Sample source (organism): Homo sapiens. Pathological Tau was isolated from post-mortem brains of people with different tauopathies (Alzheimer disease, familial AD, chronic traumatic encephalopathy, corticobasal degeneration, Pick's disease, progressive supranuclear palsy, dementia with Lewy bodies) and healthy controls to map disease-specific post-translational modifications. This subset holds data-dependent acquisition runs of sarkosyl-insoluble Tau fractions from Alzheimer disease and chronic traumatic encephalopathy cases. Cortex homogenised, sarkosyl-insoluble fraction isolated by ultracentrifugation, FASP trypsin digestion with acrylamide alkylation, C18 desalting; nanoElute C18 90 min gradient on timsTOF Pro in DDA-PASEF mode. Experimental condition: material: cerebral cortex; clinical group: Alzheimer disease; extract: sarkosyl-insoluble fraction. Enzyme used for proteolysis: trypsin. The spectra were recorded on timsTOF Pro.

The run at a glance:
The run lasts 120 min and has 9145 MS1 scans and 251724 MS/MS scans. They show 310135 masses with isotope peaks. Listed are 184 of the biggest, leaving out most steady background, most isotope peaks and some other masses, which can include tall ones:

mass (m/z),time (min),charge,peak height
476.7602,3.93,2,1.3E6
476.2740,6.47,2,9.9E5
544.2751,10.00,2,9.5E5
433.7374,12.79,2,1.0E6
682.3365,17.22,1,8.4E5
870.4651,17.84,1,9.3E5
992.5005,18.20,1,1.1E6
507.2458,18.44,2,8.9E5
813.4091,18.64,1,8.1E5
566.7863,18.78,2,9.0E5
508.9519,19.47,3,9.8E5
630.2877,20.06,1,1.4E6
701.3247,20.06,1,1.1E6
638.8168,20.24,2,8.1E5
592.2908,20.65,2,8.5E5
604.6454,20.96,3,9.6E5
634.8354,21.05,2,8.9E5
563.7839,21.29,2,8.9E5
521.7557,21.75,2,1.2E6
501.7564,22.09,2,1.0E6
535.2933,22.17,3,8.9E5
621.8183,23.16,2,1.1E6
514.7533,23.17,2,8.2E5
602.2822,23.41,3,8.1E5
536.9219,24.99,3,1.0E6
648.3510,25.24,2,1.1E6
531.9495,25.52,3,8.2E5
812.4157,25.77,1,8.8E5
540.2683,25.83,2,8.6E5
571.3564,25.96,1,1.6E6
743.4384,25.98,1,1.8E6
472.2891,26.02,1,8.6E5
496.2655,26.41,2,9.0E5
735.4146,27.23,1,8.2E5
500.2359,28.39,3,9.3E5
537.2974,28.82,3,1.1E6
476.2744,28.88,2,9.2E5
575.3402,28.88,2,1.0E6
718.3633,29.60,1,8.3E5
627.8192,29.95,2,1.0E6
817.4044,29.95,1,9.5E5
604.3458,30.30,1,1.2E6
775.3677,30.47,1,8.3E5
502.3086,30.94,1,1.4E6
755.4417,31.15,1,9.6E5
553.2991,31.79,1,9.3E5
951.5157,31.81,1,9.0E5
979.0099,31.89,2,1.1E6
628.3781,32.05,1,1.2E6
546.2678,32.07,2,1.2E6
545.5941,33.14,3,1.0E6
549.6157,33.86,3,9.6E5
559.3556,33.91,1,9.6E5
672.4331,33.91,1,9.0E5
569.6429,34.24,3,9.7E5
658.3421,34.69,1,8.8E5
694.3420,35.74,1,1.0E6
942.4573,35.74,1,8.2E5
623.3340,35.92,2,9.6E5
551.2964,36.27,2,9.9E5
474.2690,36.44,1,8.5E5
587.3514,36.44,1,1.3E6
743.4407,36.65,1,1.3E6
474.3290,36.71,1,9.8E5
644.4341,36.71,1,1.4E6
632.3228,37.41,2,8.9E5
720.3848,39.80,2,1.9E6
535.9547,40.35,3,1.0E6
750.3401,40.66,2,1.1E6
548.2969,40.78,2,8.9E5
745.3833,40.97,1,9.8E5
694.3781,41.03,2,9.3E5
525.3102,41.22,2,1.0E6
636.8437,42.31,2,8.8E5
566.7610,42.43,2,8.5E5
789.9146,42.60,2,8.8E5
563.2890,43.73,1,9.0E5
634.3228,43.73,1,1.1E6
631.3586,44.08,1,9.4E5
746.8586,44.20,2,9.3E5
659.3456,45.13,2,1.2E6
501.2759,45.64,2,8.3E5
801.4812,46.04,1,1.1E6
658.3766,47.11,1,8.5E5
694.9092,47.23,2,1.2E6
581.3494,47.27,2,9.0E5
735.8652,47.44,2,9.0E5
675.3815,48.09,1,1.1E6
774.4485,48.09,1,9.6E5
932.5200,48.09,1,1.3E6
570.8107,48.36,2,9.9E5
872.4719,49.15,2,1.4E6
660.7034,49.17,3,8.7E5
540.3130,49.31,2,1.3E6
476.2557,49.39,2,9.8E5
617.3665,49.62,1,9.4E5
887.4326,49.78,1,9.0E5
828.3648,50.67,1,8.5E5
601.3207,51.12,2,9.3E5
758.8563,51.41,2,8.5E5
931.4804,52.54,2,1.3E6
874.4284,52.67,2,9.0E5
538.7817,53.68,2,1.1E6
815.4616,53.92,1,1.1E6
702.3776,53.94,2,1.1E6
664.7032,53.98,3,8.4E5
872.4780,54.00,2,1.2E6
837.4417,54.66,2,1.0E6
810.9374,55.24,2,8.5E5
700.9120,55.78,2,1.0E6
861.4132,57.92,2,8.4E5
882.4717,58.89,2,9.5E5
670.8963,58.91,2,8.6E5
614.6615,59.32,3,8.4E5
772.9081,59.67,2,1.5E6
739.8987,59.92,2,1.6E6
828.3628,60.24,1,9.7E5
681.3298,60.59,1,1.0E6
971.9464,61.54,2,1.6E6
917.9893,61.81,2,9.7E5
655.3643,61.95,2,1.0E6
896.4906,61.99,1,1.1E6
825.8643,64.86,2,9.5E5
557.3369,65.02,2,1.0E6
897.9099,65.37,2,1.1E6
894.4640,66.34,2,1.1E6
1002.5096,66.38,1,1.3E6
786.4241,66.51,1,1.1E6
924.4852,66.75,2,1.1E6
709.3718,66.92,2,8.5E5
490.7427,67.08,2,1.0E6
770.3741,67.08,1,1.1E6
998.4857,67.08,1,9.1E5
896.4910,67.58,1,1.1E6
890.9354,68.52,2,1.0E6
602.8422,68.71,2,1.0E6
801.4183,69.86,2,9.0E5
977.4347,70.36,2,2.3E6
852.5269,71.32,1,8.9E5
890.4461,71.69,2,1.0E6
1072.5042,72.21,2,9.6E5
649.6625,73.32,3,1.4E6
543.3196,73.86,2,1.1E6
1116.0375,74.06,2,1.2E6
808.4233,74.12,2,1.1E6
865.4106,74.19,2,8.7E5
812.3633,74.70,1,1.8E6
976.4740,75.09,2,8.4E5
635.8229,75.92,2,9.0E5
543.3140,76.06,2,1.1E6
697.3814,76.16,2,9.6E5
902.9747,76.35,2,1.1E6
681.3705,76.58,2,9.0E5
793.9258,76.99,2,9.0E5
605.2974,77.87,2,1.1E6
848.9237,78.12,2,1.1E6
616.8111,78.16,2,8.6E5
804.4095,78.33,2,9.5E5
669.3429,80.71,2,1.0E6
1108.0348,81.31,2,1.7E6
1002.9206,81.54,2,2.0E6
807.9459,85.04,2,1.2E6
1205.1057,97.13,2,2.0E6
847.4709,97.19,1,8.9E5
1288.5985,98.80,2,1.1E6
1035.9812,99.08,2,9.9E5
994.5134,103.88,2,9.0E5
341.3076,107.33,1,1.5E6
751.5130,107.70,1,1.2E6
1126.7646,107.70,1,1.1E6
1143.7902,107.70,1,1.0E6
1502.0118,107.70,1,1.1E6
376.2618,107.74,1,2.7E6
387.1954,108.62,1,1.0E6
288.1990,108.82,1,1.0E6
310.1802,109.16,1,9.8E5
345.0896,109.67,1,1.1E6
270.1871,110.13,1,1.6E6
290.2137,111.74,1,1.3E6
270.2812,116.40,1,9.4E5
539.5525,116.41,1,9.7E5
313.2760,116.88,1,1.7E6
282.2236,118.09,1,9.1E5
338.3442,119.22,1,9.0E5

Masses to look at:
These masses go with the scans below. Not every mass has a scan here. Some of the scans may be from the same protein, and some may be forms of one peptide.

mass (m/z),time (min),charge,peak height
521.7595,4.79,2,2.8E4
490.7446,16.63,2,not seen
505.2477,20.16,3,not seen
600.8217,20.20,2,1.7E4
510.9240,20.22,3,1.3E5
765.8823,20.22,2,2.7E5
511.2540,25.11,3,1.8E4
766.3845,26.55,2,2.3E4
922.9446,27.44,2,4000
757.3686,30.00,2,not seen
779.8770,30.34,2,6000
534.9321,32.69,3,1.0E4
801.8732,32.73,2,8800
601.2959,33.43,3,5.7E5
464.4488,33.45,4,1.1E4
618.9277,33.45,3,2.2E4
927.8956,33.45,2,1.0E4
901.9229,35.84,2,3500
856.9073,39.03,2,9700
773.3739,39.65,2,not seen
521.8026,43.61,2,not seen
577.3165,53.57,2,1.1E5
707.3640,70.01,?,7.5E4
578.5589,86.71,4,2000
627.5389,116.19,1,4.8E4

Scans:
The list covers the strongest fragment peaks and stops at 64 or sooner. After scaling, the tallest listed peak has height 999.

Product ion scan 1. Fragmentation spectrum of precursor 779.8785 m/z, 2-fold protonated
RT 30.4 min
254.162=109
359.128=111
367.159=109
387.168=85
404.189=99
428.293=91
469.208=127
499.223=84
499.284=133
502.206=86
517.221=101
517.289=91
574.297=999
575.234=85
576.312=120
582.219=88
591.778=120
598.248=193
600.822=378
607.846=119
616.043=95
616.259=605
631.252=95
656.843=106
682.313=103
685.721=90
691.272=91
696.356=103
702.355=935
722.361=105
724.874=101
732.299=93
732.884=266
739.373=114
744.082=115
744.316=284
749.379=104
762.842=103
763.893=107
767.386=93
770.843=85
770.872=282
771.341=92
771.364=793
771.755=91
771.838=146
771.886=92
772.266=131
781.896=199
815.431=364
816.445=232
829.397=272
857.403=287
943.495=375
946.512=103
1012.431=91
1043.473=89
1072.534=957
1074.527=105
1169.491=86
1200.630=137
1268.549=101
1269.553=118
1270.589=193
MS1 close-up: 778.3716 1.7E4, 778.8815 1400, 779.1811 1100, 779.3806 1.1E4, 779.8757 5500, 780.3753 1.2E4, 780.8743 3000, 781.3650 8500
Matched peaks:
* 387.168 = y3-NH3
* 404.189 = y3
* 469.208 = b4-H2O
* 499.284 = internal KEQL
* 574.297 = y5
* 598.248 = b5-H2O
* 600.822 = y10++
* 616.259 = b5
* 702.355 = y6
* 722.361 = y12++
* 744.316 = b6
* 770.872 = precursor-H2O++
* 771.364 = precursor-NH3++
* 815.431 = y7
* 857.403 = b7
* 943.495 = y8
* 1072.534 = y9
* 1200.630 = y10
Possible identities:
1. [Formyl]-SNEKEQLQGLNDR, probability 55%
2. S[Formyl]NEKEQLQGLNDR, probability 30%
Positional isomers that this scan does not fully resolve.
From: Neurofilament medium polypeptide (NEFM, P07197)

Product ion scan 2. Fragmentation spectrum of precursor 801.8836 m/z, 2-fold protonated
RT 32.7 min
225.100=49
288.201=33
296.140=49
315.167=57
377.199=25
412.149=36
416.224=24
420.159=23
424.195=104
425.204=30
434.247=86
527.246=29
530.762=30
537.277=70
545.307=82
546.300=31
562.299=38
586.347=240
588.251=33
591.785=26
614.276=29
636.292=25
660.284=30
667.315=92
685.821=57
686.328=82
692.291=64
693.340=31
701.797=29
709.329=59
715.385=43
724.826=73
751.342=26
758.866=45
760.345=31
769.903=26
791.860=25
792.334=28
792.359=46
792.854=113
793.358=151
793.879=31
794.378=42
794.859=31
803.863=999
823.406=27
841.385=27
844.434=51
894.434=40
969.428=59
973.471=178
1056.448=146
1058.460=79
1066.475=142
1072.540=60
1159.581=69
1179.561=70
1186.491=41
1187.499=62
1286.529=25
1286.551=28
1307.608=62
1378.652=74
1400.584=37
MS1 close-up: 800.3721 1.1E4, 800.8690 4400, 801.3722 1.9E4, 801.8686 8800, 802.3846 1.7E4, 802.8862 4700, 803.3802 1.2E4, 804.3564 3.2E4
Matched peaks:
* 225.100 = b2
* 288.201 = y2
* 296.140 = b3
* 424.195 = b4
* 537.277 = b5
* 545.307 = y4
* 692.291 = b7-NH3
* 709.329 = b7
* 793.358 = precursor-NH3++
* 823.406 = y6
* 894.434 = y7
* 1058.460 = b10
* 1066.475 = y9
* 1179.561 = y10
* 1186.491 = b11
* 1307.608 = y11
* 1378.652 = y12
Possible identities:
1. SHAQLGDAYDQEIR, probability 99%
From: Neurofilament medium polypeptide (NEFM, P07197)

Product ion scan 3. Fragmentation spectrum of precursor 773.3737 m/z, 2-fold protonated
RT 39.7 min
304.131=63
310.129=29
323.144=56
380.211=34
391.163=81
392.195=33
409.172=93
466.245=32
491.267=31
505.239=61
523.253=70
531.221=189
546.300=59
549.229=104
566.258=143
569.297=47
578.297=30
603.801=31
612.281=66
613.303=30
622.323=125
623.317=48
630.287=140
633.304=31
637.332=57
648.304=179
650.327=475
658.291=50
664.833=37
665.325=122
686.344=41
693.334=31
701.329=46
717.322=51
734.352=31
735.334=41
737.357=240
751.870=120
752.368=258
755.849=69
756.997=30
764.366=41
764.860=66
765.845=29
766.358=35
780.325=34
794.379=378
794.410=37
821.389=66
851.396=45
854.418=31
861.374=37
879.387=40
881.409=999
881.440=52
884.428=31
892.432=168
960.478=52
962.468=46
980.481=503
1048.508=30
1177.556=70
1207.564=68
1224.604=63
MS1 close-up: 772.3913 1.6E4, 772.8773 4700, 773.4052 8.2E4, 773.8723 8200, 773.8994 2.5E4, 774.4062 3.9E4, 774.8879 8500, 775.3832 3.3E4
Matched peaks:
* 304.131 = b3-H2O
* 391.163 = b4-H2O
* 392.195 = internal FSR[Deamidated]
* 409.172 = b4
* 466.245 = y4
* 549.229 = b5-NH3
* 566.258 = b5
* 569.297 = y11++
* 603.801 = y12-H2O++
* 633.304 = y6-NH3
* 637.332 = a6
* 648.304 = b6-NH3
* 650.327 = y6
* 665.325 = b6
* 686.344 = y13++
* 734.352 = b7-H2O
* 735.334 = b7-NH3
* 737.357 = y7
* 752.368 = b7
* 764.366 = precursor-H2O++
* 764.860 = precursor-NH3++
* 794.379 = y8
* 879.387 = b9-NH3
* 881.409 = y9
* 962.468 = y10-H2O
* 980.481 = y10
* 1207.564 = y12-NH3
* 1224.604 = y12
Possible identities:
1. SSFSR[Deamidated]VSGSPSSGFR, probability 90%
From: Neurofilament medium polypeptide (NEFM, P07197)

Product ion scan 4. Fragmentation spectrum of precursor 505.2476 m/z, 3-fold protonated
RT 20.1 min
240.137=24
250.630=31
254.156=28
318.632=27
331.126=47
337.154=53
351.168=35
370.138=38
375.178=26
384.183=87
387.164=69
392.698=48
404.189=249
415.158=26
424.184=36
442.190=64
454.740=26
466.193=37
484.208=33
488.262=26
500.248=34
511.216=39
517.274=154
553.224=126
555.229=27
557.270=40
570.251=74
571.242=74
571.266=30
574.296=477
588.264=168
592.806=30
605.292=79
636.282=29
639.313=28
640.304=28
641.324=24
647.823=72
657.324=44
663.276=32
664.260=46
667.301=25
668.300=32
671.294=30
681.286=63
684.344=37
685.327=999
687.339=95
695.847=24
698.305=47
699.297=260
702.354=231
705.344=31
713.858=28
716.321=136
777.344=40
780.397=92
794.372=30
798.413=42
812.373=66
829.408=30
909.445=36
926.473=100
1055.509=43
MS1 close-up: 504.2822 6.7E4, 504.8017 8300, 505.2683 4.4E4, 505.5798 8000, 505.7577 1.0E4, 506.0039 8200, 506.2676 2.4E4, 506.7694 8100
Matched peaks: none
Possible identities: no confident match

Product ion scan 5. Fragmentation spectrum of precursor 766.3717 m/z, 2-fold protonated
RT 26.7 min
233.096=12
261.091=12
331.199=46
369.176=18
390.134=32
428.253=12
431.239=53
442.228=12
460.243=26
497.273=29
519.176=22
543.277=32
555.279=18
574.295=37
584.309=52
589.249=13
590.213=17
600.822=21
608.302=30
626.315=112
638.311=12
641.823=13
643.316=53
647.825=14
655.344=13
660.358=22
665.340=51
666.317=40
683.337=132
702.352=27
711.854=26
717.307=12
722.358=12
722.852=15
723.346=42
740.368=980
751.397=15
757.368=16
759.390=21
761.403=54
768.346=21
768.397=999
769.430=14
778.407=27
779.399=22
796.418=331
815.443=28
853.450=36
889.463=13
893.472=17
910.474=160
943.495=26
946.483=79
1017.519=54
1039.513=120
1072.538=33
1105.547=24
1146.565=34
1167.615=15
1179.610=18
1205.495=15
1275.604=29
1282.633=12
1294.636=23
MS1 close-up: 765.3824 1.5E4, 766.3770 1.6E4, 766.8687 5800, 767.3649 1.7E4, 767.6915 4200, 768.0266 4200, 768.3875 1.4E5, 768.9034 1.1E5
Matched peaks:
* 574.295 = y5
* 589.249 = b5
* 600.822 = y10++
* 665.340 = y11++
* 702.352 = y6
* 717.307 = b6
* 722.852 = y12++
* 757.368 = precursor-H2O++
* 815.443 = y7
* 943.495 = y8
* 1072.538 = y9
Possible identities:
1. SN[Deamidated]EKEQLQGLNDR, probability 90%
From: Neurofilament medium polypeptide (NEFM, P07197)

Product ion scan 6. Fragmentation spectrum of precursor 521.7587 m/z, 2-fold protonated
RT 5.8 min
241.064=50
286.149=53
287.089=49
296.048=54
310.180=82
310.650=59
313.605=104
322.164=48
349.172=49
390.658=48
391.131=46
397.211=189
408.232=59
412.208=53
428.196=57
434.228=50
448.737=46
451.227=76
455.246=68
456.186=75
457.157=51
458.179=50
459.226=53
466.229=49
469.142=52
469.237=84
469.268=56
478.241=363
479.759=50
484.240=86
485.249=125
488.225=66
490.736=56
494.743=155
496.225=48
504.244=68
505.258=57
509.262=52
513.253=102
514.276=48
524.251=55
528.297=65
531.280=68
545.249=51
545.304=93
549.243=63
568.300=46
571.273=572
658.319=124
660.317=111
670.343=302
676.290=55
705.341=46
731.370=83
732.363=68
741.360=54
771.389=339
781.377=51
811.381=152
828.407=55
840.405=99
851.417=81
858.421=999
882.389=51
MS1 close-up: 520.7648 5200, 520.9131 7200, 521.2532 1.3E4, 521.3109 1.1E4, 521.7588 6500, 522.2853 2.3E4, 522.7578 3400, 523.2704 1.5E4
Matched peaks:
* 310.180 = y2
* 397.211 = y3
* 466.229 = y4-H2O
* 469.237 = y9-H2O++
* 478.241 = y9++
* 484.240 = y4
* 571.273 = y5
* 670.343 = y6
* 771.389 = y7
* 840.405 = y8-H2O
* 858.421 = y8
Possible identities:
1. SPSTVSSSYK, probability 99%
From: Neurofilament medium polypeptide (NEFM, P07197)

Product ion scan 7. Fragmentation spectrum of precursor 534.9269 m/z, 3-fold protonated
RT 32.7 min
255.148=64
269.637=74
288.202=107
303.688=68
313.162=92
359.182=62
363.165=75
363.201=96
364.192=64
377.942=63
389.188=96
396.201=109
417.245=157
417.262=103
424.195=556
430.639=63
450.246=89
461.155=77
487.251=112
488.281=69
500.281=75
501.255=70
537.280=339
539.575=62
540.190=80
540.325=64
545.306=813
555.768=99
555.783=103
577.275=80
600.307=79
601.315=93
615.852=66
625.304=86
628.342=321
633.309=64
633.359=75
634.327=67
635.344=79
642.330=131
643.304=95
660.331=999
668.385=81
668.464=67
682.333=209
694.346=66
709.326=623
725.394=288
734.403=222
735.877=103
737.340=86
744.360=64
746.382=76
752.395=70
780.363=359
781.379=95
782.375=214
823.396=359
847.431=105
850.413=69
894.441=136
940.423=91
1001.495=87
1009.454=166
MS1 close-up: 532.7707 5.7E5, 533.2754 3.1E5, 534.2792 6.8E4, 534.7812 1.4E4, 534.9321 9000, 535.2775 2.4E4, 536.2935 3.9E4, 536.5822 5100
Same neutral mass as scan 2, in a different charge state and at about the same time. Recurring here: that scan's b4, b5, b7, y2, y4, y6 and y7.
Matched peaks:
* 288.202 = y2
* 396.201 = a4
* 417.245 = y3
* 424.195 = b4
* 450.246 = internal HAQL
* 537.280 = b5
* 545.306 = y4
* 577.275 = b6-NH3
* 642.330 = y5-H2O
* 643.304 = y5-NH3
* 660.331 = y5
* 709.326 = b7
* 780.363 = b8
* 823.396 = y6
* 894.441 = y7
* 1009.454 = y8
Possible identities:
1. SHAQLGDAYDQEIR, probability 99%
From: Neurofilament medium polypeptide (NEFM, P07197)

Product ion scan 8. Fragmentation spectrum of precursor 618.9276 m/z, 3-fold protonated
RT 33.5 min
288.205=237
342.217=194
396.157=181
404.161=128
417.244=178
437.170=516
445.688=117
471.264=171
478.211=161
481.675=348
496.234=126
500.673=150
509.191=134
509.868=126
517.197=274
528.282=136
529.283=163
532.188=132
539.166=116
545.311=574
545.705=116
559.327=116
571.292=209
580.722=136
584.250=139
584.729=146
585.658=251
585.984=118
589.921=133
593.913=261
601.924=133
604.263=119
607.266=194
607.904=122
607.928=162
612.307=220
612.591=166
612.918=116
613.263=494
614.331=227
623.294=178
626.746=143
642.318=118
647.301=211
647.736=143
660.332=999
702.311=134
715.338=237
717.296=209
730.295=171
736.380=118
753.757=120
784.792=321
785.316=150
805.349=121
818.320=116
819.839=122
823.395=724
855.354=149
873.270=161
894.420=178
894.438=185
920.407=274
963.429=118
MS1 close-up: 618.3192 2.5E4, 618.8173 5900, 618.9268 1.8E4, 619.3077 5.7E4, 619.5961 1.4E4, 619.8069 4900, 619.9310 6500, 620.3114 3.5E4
Compared with scan 7, this peptide measures about 252.00 Da heavier. Recurring here: that scan's y2, y3, y4, y5, y6 and y7.
Matched peaks:
* 288.205 = y2
* 417.244 = y3
* 478.211 = b5-NH3
* 528.282 = y4-NH3
* 545.311 = y4
* 612.918 = precursor-H2O+++
* 613.263 = precursor-NH3+++
* 623.294 = b6
* 642.318 = y5-H2O
* 660.332 = y5
* 736.380 = b7
* 819.839 = y14-NH3++
* 823.395 = y6
* 855.354 = y15-NH3++
* 894.438 = y7
Possible identities:
1. QASHAQLGDAYDQEIR and an iron(III) ion in place of three protons (+52.911 Da), position not fixed by the fragments, probability 90%
From: Neurofilament medium polypeptide (NEFM, P07197)

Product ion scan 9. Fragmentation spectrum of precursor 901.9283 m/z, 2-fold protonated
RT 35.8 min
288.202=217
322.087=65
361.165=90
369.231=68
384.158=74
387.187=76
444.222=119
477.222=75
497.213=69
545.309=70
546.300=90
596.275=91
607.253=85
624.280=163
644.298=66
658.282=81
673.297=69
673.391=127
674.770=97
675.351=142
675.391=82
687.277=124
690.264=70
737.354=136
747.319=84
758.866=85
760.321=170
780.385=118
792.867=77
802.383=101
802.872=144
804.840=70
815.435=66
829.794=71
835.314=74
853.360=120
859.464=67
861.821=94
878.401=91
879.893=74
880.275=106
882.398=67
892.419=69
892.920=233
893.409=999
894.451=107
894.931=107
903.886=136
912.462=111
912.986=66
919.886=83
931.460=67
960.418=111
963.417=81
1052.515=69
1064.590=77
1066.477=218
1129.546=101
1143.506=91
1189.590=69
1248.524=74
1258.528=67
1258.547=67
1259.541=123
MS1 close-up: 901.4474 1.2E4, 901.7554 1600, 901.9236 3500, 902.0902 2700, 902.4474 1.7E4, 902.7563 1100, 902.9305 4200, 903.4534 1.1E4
Matched peaks:
* 288.202 = y2
* 477.222 = b5-H2O
* 545.309 = y4
* 596.275 = a6
* 607.253 = b6-NH3
* 624.280 = b6
* 737.354 = b7
* 758.866 = y13++
* 802.383 = y14++
* 892.920 = precursor-H2O++
* 893.409 = precursor-NH3++
* 963.417 = b10-NH3
* 1066.477 = y9
* 1143.506 = b11
* 1258.528 = b12
Possible identities:
1. QASHAQ[Deamidated]LGDAYDQEIR, probability 30%
From: Neurofilament medium polypeptide (NEFM, P07197), if the peptide is right

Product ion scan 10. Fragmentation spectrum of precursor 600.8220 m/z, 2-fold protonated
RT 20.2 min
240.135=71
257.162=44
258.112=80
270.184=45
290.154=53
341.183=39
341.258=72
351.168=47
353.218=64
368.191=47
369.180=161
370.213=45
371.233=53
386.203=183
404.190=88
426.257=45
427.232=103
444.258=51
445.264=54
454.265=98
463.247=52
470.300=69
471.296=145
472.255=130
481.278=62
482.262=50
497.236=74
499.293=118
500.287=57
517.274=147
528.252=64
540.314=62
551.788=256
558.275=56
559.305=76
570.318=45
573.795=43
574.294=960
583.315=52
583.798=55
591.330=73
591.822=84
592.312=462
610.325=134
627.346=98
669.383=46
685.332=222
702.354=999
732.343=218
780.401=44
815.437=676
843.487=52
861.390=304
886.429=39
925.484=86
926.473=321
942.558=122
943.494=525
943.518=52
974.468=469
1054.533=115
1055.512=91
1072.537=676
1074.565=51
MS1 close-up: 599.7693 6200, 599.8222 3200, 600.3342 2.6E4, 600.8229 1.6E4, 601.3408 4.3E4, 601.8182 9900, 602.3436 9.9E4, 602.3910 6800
Compared with scan 5, the neutral mass is about 331.10 Da lighter. Recurring here: that scan's y5, y6, y7, y8 and y9. Shifted by that mass: that scan's b6 to 386.203 (b3 here).
Matched peaks:
* 240.135 = b2-H2O
* 368.191 = b3-H2O
* 369.180 = b3-NH3
* 386.203 = b3
* 404.190 = y3
* 427.232 = internal QLQG
* 463.247 = y8-H2O++
* 471.296 = a4
* 472.255 = y8++
* 481.278 = b4-H2O
* 482.262 = b4-NH3
* 499.293 = b4
* 517.274 = y4
* 574.294 = y5
* 591.822 = precursor-H2O++
* 592.312 = precursor-NH3++
* 610.325 = b5-NH3
* 627.346 = b5
* 685.332 = y6-NH3
* 702.354 = y6
* 815.437 = y7
* 925.484 = y8-H2O
* 926.473 = y8-NH3
* 943.494 = y8
* 1054.533 = y9-H2O
* 1055.512 = y9-NH3
* 1072.537 = y9
Possible identities:
1. KEQLQGLNDR, probability 99%
From: Neurofilament medium polypeptide (NEFM, P07197) (or a close relative)

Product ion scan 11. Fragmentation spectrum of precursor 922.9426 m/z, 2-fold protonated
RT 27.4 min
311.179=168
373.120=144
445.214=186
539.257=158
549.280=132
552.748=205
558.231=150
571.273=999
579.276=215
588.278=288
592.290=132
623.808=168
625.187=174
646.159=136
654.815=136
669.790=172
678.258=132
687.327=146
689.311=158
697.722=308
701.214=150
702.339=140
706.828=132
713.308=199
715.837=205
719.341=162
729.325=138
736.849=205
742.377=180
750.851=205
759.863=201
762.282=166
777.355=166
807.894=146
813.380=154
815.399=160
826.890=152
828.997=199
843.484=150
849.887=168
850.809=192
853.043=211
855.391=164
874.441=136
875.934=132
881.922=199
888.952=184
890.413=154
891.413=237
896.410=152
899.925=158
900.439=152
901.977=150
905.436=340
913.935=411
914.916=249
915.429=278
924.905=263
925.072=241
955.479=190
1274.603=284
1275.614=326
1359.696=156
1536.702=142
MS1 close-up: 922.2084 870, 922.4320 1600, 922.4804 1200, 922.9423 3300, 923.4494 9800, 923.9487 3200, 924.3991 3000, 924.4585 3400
Matched peaks:
* 558.231 = b5-H2O
* 571.273 = y5
* 579.276 = b11-H2O++
* 588.278 = b11++
* 715.837 = b14-H2O++
* 729.325 = b6-NH3
* 815.399 = y15++
* 849.887 = b16++
* 890.413 = b8
* 913.935 = precursor-H2O++
* 955.479 = y9
* 1274.603 = b12
* 1275.614 = b12 isotope
Possible identities:
1. SQSWSR[Methyl]GSPSTVSSSYK, probability 35%
From: Neurofilament medium polypeptide (NEFM, P07197), if the peptide is right

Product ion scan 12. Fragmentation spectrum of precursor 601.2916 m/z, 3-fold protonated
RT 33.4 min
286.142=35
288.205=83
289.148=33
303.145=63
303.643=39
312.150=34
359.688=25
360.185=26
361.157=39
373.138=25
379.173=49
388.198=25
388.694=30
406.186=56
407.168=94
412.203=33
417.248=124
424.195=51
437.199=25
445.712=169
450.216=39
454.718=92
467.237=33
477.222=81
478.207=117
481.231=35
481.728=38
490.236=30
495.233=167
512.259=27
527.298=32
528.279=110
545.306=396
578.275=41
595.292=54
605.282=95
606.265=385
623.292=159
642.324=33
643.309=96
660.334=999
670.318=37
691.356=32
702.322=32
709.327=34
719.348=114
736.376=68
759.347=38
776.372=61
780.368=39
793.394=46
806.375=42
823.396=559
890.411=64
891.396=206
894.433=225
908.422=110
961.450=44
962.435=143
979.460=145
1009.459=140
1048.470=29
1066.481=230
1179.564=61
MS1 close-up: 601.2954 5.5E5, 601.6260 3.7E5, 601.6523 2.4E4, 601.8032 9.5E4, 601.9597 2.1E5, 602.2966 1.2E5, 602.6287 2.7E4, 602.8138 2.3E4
Relative to scan 8, the neutral mass is about 52.91 Da lighter. Recurring here: that scan's b6, b7, y2, y3, y4, y5, y6 and y7.
Matched peaks:
* 286.142 = internal LGD
* 288.205 = y2
* 303.145 = b6-H2O++
* 312.150 = b6++
* 359.688 = b7-H2O++
* 373.138 = internal DQE
* 388.198 = b8-H2O++
* 388.694 = b8-NH3++
* 406.186 = b4-H2O
* 407.168 = b4-NH3
* 412.203 = y6++
* 417.248 = y3
* 424.195 = b4
* 445.712 = b9-H2O++
* 454.718 = b9++
* 467.237 = a5
* 477.222 = b5-H2O
* 478.207 = b5-NH3
* 481.231 = b10-H2O++
* 481.728 = b10-NH3++
* 490.236 = b10++
* 495.233 = b5
* 527.298 = y4-H2O
* 528.279 = y4-NH3
* 545.306 = y4
* 595.292 = precursor-H2O+++
* 605.282 = b6-H2O
* 606.265 = b6-NH3
* 623.292 = b6
* 642.324 = y5-H2O
* 643.309 = y5-NH3
* 660.334 = y5
* 719.348 = b7-NH3
* 736.376 = b7
* 776.372 = b8-NH3
* 793.394 = b8
* 806.375 = y6-NH3
* 823.396 = y6
* 890.411 = b9-H2O
* 891.396 = b9-NH3
* 894.433 = y7
* 908.422 = b9
* 961.450 = b10-H2O
* 962.435 = b10-NH3
* 979.460 = b10
* 1009.459 = y8
* 1048.470 = y9-H2O
* 1066.481 = y9
* 1179.564 = y10
Possible identities:
1. QASHAQLGDAYDQEIR, probability 99%
From: Neurofilament medium polypeptide (NEFM, P07197)

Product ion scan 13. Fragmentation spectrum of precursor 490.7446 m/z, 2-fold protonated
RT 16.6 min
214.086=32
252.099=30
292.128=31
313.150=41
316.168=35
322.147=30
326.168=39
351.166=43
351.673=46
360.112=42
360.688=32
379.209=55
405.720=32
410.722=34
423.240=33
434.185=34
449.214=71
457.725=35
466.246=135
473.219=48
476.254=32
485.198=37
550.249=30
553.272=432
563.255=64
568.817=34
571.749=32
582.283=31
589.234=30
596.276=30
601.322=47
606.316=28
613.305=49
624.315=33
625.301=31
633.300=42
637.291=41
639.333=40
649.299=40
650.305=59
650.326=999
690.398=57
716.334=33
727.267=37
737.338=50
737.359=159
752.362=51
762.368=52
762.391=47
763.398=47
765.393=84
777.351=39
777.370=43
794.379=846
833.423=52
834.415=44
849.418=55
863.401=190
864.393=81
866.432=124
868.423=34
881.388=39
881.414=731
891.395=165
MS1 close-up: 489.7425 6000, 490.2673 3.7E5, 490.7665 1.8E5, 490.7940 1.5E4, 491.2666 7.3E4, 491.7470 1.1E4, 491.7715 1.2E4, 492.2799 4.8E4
Compared with scan 3, this peptide measures about 565.26 Da lighter. Shared peaks include scan 3's y4, y6, y7, y8 and y9.
Matched peaks:
* 292.128 = internal SGF
* 313.150 = b4-H2O
* 379.209 = y3
* 449.214 = y4-NH3
* 466.246 = y4
* 553.272 = y5
* 633.300 = y6-NH3
* 650.326 = y6
* 737.359 = y7
* 777.351 = y8-NH3
* 794.379 = y8
* 863.401 = y9-H2O
* 864.393 = y9-NH3
* 881.414 = y9
Possible identities:
1. VSGSPSSGFR, probability 99%
From: Neurofilament medium polypeptide (NEFM, P07197)

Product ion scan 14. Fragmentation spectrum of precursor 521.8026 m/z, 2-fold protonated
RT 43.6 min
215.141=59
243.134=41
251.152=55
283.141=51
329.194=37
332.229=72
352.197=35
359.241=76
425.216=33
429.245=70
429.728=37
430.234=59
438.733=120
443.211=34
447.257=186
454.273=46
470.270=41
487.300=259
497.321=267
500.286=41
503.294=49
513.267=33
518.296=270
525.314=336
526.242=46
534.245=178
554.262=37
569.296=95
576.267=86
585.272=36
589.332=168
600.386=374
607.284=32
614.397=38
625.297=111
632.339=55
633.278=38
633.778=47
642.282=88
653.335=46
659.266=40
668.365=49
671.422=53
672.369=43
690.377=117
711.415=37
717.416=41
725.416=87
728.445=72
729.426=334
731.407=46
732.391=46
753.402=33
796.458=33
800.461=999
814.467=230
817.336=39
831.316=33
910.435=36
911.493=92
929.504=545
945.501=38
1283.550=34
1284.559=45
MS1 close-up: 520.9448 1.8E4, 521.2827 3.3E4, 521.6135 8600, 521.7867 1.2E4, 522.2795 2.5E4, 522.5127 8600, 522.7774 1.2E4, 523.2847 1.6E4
Matched peaks:
* 215.141 = a2
* 243.134 = b2
* 359.241 = y3
* 443.211 = b4
* 470.270 = y4-NH3
* 487.300 = y4
* 600.386 = y5
* 711.415 = y6-H2O
* 729.426 = y6
* 800.461 = y7
* 911.493 = y8-H2O
* 929.504 = y8
Possible identities:
1. IEAEIQALR, probability 99%
From: Neurofilament medium polypeptide (NEFM, P07197)

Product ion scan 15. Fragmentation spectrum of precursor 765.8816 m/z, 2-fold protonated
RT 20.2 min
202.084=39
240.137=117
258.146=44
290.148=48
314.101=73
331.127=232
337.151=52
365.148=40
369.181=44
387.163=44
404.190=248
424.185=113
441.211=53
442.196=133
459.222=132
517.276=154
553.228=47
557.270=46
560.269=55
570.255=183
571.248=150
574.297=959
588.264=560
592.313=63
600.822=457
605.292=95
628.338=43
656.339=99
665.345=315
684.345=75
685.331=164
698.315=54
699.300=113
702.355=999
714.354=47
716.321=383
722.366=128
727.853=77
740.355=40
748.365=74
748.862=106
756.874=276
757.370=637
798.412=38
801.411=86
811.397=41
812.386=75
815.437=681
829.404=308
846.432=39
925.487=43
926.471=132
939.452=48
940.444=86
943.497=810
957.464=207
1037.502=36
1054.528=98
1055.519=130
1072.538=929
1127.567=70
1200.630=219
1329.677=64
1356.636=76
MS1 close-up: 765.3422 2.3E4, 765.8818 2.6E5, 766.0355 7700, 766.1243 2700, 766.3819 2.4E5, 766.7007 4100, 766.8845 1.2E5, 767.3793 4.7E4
Against scan 5, this peptide measures about 0.98 Da lighter. The peaks in common include that scan's y5, y6, y7, y8, y9, y10++ and y11++. Shifted by that mass, divided by the ion's charge: scan 5's b5 to 588.264, b6 to 716.321, y12++ to 722.366.
Matched peaks:
* 202.084 = b2
* 240.137 = internal EK-H2O
* 258.146 = internal EK
* 290.148 = y2
* 314.101 = b3-NH3
* 331.127 = b3
* 387.163 = y3-NH3
* 404.190 = y3
* 441.211 = b4-H2O
* 442.196 = b4-NH3
* 459.222 = b4
* 517.276 = y4
* 557.270 = y5-NH3
* 560.269 = a5
* 570.255 = b5-H2O
* 574.297 = y5
* 588.264 = b5
* 592.313 = y10-NH3++
* 600.822 = y10++
* 656.339 = y11-H2O++
* 665.345 = y11++
* 684.345 = y6-H2O
* 685.331 = y6-NH3
* 698.315 = b6-H2O
* 699.300 = b6-NH3
* 702.355 = y6
* 716.321 = b6
* 722.366 = y12++
* 756.874 = precursor-H2O++
* 757.370 = precursor-NH3++
* 798.412 = y7-NH3
* 801.411 = a7
* 811.397 = b7-H2O
* 812.386 = b7-NH3
* 815.437 = y7
* 829.404 = b7
* 925.487 = y8-H2O
* 926.471 = y8-NH3
* 939.452 = b8-H2O
* 940.444 = b8-NH3
* 943.497 = y8
* 957.464 = b8
* 1054.528 = y9-H2O
* 1055.519 = y9-NH3
* 1072.538 = y9
* 1127.567 = b10
* 1200.630 = y10
* 1329.677 = y11
* 1356.636 = b12
Possible identities:
1. SNEKEQLQGLNDR, probability 99%
From: Neurofilament medium polypeptide (NEFM, P07197)

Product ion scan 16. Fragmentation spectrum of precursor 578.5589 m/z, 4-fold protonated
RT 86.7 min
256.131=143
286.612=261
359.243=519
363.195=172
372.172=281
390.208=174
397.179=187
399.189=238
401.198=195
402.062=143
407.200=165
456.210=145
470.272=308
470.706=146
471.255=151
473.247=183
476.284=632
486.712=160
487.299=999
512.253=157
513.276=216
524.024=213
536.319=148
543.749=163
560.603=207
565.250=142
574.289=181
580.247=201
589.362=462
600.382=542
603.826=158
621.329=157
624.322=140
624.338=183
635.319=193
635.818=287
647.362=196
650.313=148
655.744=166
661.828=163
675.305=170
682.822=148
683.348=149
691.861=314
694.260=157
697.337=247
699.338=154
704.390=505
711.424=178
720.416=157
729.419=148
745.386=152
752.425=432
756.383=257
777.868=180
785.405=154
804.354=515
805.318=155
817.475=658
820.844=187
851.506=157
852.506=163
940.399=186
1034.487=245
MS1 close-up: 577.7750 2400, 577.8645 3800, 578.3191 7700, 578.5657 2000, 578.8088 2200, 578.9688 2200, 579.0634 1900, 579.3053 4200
Compared with scan 14, the neutral mass is about 1268.62 Da heavier. The peaks in common include that scan's y3, y4, y5 and y6.
Matched peaks:
* 359.243 = y3
* 470.272 = y4-NH3
* 487.299 = y4
* 513.276 = b4
* 574.289 = precursor-NH3++++
* 600.382 = y5
* 624.322 = b5-H2O
* 635.319 = b10++
* 635.818 = b10++ isotope
* 683.348 = b11-NH3++
* 691.861 = b11++
* 711.424 = y6-H2O
* 729.419 = y6
* 756.383 = b12++
Possible identities:
1. VHYLEQQNKEIEAEIQALR, probability 90%
From: Neurofilament medium polypeptide (NEFM, P07197)

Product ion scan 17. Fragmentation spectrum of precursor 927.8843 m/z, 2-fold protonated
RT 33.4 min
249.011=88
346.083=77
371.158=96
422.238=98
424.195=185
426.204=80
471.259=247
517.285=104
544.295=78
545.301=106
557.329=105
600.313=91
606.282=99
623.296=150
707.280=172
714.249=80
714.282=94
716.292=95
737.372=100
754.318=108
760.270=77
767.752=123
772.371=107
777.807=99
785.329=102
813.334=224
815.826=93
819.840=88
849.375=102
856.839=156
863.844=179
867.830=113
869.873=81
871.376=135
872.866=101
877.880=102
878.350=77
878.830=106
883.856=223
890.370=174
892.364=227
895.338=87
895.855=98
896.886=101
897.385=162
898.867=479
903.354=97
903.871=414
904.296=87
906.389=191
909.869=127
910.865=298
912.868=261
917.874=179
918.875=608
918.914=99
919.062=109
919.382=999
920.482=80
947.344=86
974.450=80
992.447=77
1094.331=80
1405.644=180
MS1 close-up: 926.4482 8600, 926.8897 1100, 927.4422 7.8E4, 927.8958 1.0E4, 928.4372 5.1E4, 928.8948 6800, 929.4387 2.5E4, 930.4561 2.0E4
Matched peaks: none
Possible identities: no confident match

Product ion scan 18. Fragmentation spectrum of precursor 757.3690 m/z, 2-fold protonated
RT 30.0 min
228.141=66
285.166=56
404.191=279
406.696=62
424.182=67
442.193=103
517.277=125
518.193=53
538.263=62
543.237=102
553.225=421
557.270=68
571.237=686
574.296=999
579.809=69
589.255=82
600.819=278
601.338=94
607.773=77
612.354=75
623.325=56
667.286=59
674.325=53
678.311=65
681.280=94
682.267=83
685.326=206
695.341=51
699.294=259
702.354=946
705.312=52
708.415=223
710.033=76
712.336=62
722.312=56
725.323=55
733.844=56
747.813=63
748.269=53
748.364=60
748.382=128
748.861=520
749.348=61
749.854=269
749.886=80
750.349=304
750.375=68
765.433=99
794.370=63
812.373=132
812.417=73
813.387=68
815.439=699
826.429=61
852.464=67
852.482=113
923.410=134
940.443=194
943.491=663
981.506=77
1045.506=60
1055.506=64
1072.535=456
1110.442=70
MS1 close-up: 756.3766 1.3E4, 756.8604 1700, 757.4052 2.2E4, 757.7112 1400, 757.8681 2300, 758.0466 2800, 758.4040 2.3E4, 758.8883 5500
Compared with scan 15, this peptide measures about 17.03 Da lighter. Shared peaks include that scan's y3, y4, y5, y6, y7, y8, y9 and y10++. Moved by the same mass: that scan's b4 to 442.193, b5 to 571.237, b6 to 699.294, b7 to 812.373, b8 to 940.443.
Matched peaks:
* 404.191 = y3
* 406.696 = b7++
* 424.182 = b4-H2O
* 442.193 = b4
* 517.277 = y4
* 553.225 = b5-H2O
* 557.270 = y5-NH3
* 571.237 = b5
* 574.296 = y5
* 600.819 = y10++
* 681.280 = b6-H2O
* 682.267 = b6-NH3
* 685.326 = y6-NH3
* 699.294 = b6
* 702.354 = y6
* 748.364 = precursor-H2O++
* 748.861 = precursor-NH3++
* 794.370 = b7-H2O
* 812.373 = b7
* 815.439 = y7
* 923.410 = b8-NH3
* 940.443 = b8
* 943.491 = y8
* 1055.506 = y9-NH3
* 1072.535 = y9
Possible identities:
1. SN[Ammonia-loss]EKEQLQGLNDR, probability 70%
From: Neurofilament medium polypeptide (NEFM, P07197), if the peptide is right

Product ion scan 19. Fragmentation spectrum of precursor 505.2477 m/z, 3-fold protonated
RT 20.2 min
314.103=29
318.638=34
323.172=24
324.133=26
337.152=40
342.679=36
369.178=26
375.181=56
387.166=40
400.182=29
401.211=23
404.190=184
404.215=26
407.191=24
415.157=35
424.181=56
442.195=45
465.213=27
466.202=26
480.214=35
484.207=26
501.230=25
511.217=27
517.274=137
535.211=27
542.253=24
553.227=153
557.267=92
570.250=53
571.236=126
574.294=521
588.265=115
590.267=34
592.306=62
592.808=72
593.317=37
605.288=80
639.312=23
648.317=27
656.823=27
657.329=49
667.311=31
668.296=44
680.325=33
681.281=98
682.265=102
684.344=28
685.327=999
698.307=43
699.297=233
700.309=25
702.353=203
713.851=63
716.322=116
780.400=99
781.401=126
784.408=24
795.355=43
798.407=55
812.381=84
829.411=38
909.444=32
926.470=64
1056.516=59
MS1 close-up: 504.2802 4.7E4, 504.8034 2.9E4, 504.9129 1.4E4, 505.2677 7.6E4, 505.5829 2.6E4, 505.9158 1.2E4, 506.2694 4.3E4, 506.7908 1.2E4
Matched peaks:
* 314.103 = b3-NH3
* 342.679 = y6-H2O++
* 369.178 = internal KEQ[Ammonia-loss]
* 387.166 = y3-NH3
* 400.182 = internal GLND
* 404.190 = y3
* 442.195 = b4-NH3
* 501.230 = internal NEKE
* 517.274 = y4
* 557.267 = y5-NH3
* 570.250 = b5-H2O
* 571.236 = b5-NH3
* 574.294 = y5
* 588.265 = b5
* 592.306 = y10++
* 592.808 = y10++ isotope
* 648.317 = y11-NH3++
* 656.823 = y11++
* 681.281 = b6-H2O
* 682.265 = b6-NH3
* 684.344 = y6-H2O
* 685.327 = y6-NH3
* 699.297 = b6
* 702.353 = y6
* 713.851 = y12++
* 795.355 = b7-NH3
* 798.407 = y7-NH3
* 812.381 = b7
* 909.444 = y8-NH3
* 926.470 = y8
Possible identities:
1. SNEKEQ[Ammonia-loss]LQGLNDR, probability 40%
2. SNEKEQLQ[Ammonia-loss]GLNDR, probability 30%
Positional isomers that this scan does not fully resolve.
From: Neurofilament medium polypeptide (NEFM, P07197), if the peptide is right

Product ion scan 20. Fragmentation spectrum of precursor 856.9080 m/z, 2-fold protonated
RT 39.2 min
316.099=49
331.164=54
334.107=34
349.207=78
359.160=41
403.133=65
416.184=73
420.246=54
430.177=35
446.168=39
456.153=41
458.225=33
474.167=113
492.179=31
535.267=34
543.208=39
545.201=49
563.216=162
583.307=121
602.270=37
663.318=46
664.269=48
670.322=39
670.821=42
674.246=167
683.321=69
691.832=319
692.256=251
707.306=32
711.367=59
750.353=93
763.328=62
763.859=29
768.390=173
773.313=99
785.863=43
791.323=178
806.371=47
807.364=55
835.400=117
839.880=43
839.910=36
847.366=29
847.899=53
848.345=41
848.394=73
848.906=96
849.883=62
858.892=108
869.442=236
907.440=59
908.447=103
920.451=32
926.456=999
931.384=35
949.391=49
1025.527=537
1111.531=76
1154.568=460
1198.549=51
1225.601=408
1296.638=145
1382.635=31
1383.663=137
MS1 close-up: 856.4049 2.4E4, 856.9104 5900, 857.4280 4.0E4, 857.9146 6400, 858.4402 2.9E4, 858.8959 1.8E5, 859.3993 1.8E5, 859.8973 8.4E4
Relative to scan 13, the neutral mass is about 732.33 Da heavier. Shifted by that mass: scan 13's y3 to 1111.531 (y9 here), y4 to 1198.549 (y10 here), y6 to 1382.635 (y12 here).
Matched peaks:
* 331.164 = b4
* 535.267 = y4
* 602.270 = b7
* 663.318 = y5
* 683.321 = y12-NH3++
* 691.832 = y12++
* 750.353 = y6
* 763.859 = y14++
* 806.371 = b9
* 807.364 = y15++
* 847.899 = precursor-H2O++
* 848.394 = precursor-NH3++
* 907.440 = y7
* 1111.531 = y9
* 1198.549 = y10
* 1382.635 = y12
Possible identities:
1. VSGSPSSGFR[Deamidated]SQSWSR, probability 90%
From: Neurofilament medium polypeptide (NEFM, P07197)

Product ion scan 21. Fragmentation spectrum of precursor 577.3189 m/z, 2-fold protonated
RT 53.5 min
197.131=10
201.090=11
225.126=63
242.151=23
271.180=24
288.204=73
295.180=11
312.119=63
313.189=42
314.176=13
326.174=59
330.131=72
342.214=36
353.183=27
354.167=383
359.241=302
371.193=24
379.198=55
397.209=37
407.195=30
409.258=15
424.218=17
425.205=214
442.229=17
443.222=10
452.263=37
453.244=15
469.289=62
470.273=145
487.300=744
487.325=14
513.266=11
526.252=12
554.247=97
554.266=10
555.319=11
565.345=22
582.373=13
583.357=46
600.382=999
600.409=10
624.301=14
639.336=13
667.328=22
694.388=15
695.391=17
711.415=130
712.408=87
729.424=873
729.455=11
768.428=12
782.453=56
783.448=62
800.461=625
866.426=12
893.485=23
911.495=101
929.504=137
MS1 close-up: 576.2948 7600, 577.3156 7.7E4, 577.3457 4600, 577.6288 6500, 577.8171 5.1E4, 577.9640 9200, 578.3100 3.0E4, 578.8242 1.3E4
Relative to scan 14, the neutral mass is about 111.03 Da heavier. The peaks in common include scan 14's y3, y4, y5, y6, y7 and y8. Shifted by that mass: that scan's b2 to 354.167 (b3 here), b4 to 554.247 (b5 here).
Matched peaks:
* 197.131 = a2
* 225.126 = b2
* 242.151 = internal IQ
* 271.180 = y2-NH3
* 288.204 = y2
* 312.119 = internal EAE-H2O
* 313.189 = internal IQA
* 326.174 = a3
* 330.131 = internal EAE
* 342.214 = y3-NH3
* 353.183 = internal EIQ-H2O
* 354.167 = b3
* 359.241 = y3
* 371.193 = internal EIQ
* 397.209 = a4
* 407.195 = b4-H2O
* 425.205 = b4
* 442.229 = internal AEIQ
* 469.289 = y4-H2O
* 470.273 = y4-NH3
* 487.300 = y4
* 526.252 = a5
* 554.247 = b5
* 583.357 = y5-NH3
* 600.382 = y5
* 639.336 = a6
* 667.328 = b6
* 711.415 = y6-H2O
* 712.408 = y6-NH3
* 729.424 = y6
* 782.453 = y7-H2O
* 783.448 = y7-NH3
* 800.461 = y7
* 866.426 = b8
* 911.495 = y8-H2O
* 929.504 = y8
Possible identities:
1. [Glu->pyro-Glu]-EIEAEIQALR, probability 75%
From: Neurofilament medium polypeptide (NEFM, P07197), if the peptide is right

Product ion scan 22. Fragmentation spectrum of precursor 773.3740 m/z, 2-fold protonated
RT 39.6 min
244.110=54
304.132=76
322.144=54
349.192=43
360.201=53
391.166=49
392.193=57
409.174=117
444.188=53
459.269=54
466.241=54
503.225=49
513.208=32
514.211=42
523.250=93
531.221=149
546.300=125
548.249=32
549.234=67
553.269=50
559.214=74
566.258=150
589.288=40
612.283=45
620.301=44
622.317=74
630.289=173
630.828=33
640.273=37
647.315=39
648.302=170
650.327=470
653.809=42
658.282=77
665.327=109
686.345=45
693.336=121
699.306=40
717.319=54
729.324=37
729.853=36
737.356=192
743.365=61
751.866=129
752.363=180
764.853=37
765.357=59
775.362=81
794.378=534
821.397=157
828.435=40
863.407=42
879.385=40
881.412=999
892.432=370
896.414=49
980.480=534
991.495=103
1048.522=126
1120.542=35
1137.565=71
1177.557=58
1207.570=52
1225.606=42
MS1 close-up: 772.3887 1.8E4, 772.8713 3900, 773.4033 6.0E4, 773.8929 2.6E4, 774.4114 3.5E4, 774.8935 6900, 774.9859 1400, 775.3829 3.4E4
The same precursor as scan 3 and at about the same time. Recurring here: that scan's b7, y4, y6, y7, y8, y9, y10 and y13++.
Matched peaks:
* 304.132 = b3-H2O
* 322.144 = b3
* 391.166 = b4-H2O
* 392.193 = internal FSR[Deamidated]
* 409.174 = b4
* 466.241 = y4
* 548.249 = b5-H2O
* 549.234 = b5-NH3
* 553.269 = y5
* 566.258 = b5
* 647.315 = b6-H2O
* 648.302 = b6-NH3
* 650.327 = y6
* 665.327 = b6
* 686.345 = y13++
* 729.853 = y14++
* 737.356 = y7
* 752.363 = b7
* 764.853 = precursor-NH3++
* 765.357 = precursor-NH3++ isotope
* 794.378 = y8
* 863.407 = y9-H2O
* 879.385 = b9-NH3
* 881.412 = y9
* 896.414 = b9
* 980.480 = y10
* 1120.542 = y11-NH3
* 1137.565 = y11
* 1207.570 = y12-NH3
Possible identities:
1. SSFSR[Deamidated]VSGSPSSGFR, probability 90%
From: Neurofilament medium polypeptide (NEFM, P07197)

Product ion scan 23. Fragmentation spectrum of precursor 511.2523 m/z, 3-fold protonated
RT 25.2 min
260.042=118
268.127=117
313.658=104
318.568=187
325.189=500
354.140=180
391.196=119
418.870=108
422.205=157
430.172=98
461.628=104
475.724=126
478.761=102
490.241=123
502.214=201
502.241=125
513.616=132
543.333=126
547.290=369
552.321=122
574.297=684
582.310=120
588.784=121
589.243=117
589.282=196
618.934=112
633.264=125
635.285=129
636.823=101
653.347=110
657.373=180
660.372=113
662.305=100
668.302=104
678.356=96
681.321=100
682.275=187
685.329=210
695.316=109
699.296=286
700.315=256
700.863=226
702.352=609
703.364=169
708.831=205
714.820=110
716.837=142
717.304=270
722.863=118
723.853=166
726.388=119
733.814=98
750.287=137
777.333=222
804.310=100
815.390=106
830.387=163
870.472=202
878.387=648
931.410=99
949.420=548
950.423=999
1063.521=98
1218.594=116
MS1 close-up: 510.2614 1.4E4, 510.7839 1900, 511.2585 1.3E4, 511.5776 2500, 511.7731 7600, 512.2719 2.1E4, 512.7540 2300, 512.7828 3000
Same neutral mass as scan 5, in a different charge state, but 2 min earlier. Shared peaks include that scan's b5, b6, y5, y6 and y12++.
Matched peaks:
* 574.297 = y5
* 589.243 = b5
* 685.329 = y6-NH3
* 699.296 = b6-H2O
* 702.352 = y6
* 717.304 = b6
* 722.863 = y12++
* 830.387 = b7
Possible identities:
1. SN[Deamidated]EKEQLQGLNDR, probability 80%
From: Neurofilament medium polypeptide (NEFM, P07197), if the peptide is right

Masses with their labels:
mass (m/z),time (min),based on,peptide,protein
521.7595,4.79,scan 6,SPSTVSSSYK,NEFM
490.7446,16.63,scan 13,VSGSPSSGFR,NEFM
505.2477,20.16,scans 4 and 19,SNEKEQ[Ammonia-loss]LQGLNDR (only a guess),"NEFM, if the peptide is right"
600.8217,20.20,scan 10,KEQLQGLNDR,NEFM (or a close relative)
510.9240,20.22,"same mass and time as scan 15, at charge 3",SNEKEQLQGLNDR,NEFM
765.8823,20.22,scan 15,SNEKEQLQGLNDR,NEFM
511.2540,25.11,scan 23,SN[Deamidated]EKEQLQGLNDR (uncertain),"NEFM, if the peptide is right"
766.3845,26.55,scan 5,SN[Deamidated]EKEQLQGLNDR,NEFM
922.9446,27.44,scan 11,SQSWSR[Methyl]GSPSTVSSSYK (only a guess),"NEFM, if the peptide is right"
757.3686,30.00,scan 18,SN[Ammonia-loss]EKEQLQGLNDR (uncertain),"NEFM, if the peptide is right"
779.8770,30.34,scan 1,[Formyl]-SNEKEQLQGLNDR (site uncertain),NEFM
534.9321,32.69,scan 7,SHAQLGDAYDQEIR,NEFM
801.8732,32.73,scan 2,SHAQLGDAYDQEIR,NEFM
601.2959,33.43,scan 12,QASHAQLGDAYDQEIR,NEFM
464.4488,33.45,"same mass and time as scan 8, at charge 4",QASHAQLGDAYDQEIR with an iron(III) ion in place of three protons (+52.911 Da); the site is not settled,NEFM
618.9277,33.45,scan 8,"QASHAQLGDAYDQEIR, carrying an iron(III) ion in place of three protons (+52.911 Da) at an undetermined site",NEFM
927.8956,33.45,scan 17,no label,-
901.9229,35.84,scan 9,QASHAQ[Deamidated]LGDAYDQEIR (only a guess),"NEFM, if the peptide is right"
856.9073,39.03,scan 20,VSGSPSSGFR[Deamidated]SQSWSR,NEFM
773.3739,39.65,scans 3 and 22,SSFSR[Deamidated]VSGSPSSGFR,NEFM
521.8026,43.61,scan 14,IEAEIQALR,NEFM
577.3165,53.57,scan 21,[Glu->pyro-Glu]-EIEAEIQALR (uncertain),"NEFM, if the peptide is right"
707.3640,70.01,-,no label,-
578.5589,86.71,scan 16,VHYLEQQNKEIEAEIQALR,NEFM
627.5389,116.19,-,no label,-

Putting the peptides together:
- Scans 1, 2, 3, 5, 6, 7, 8, 10, 12, 13, 14, 15, 16, 20 and 22: 10 peptides of Neurofilament medium polypeptide (NEFM, P07197). These scans cover residues 22-42, 44-53, 99-111, 119-137 and 140-155 of its 916 residues. 1 of the peptides could also come from a close relative. Scans 9, 11, 18, 19, 21 and 23 may belong here too.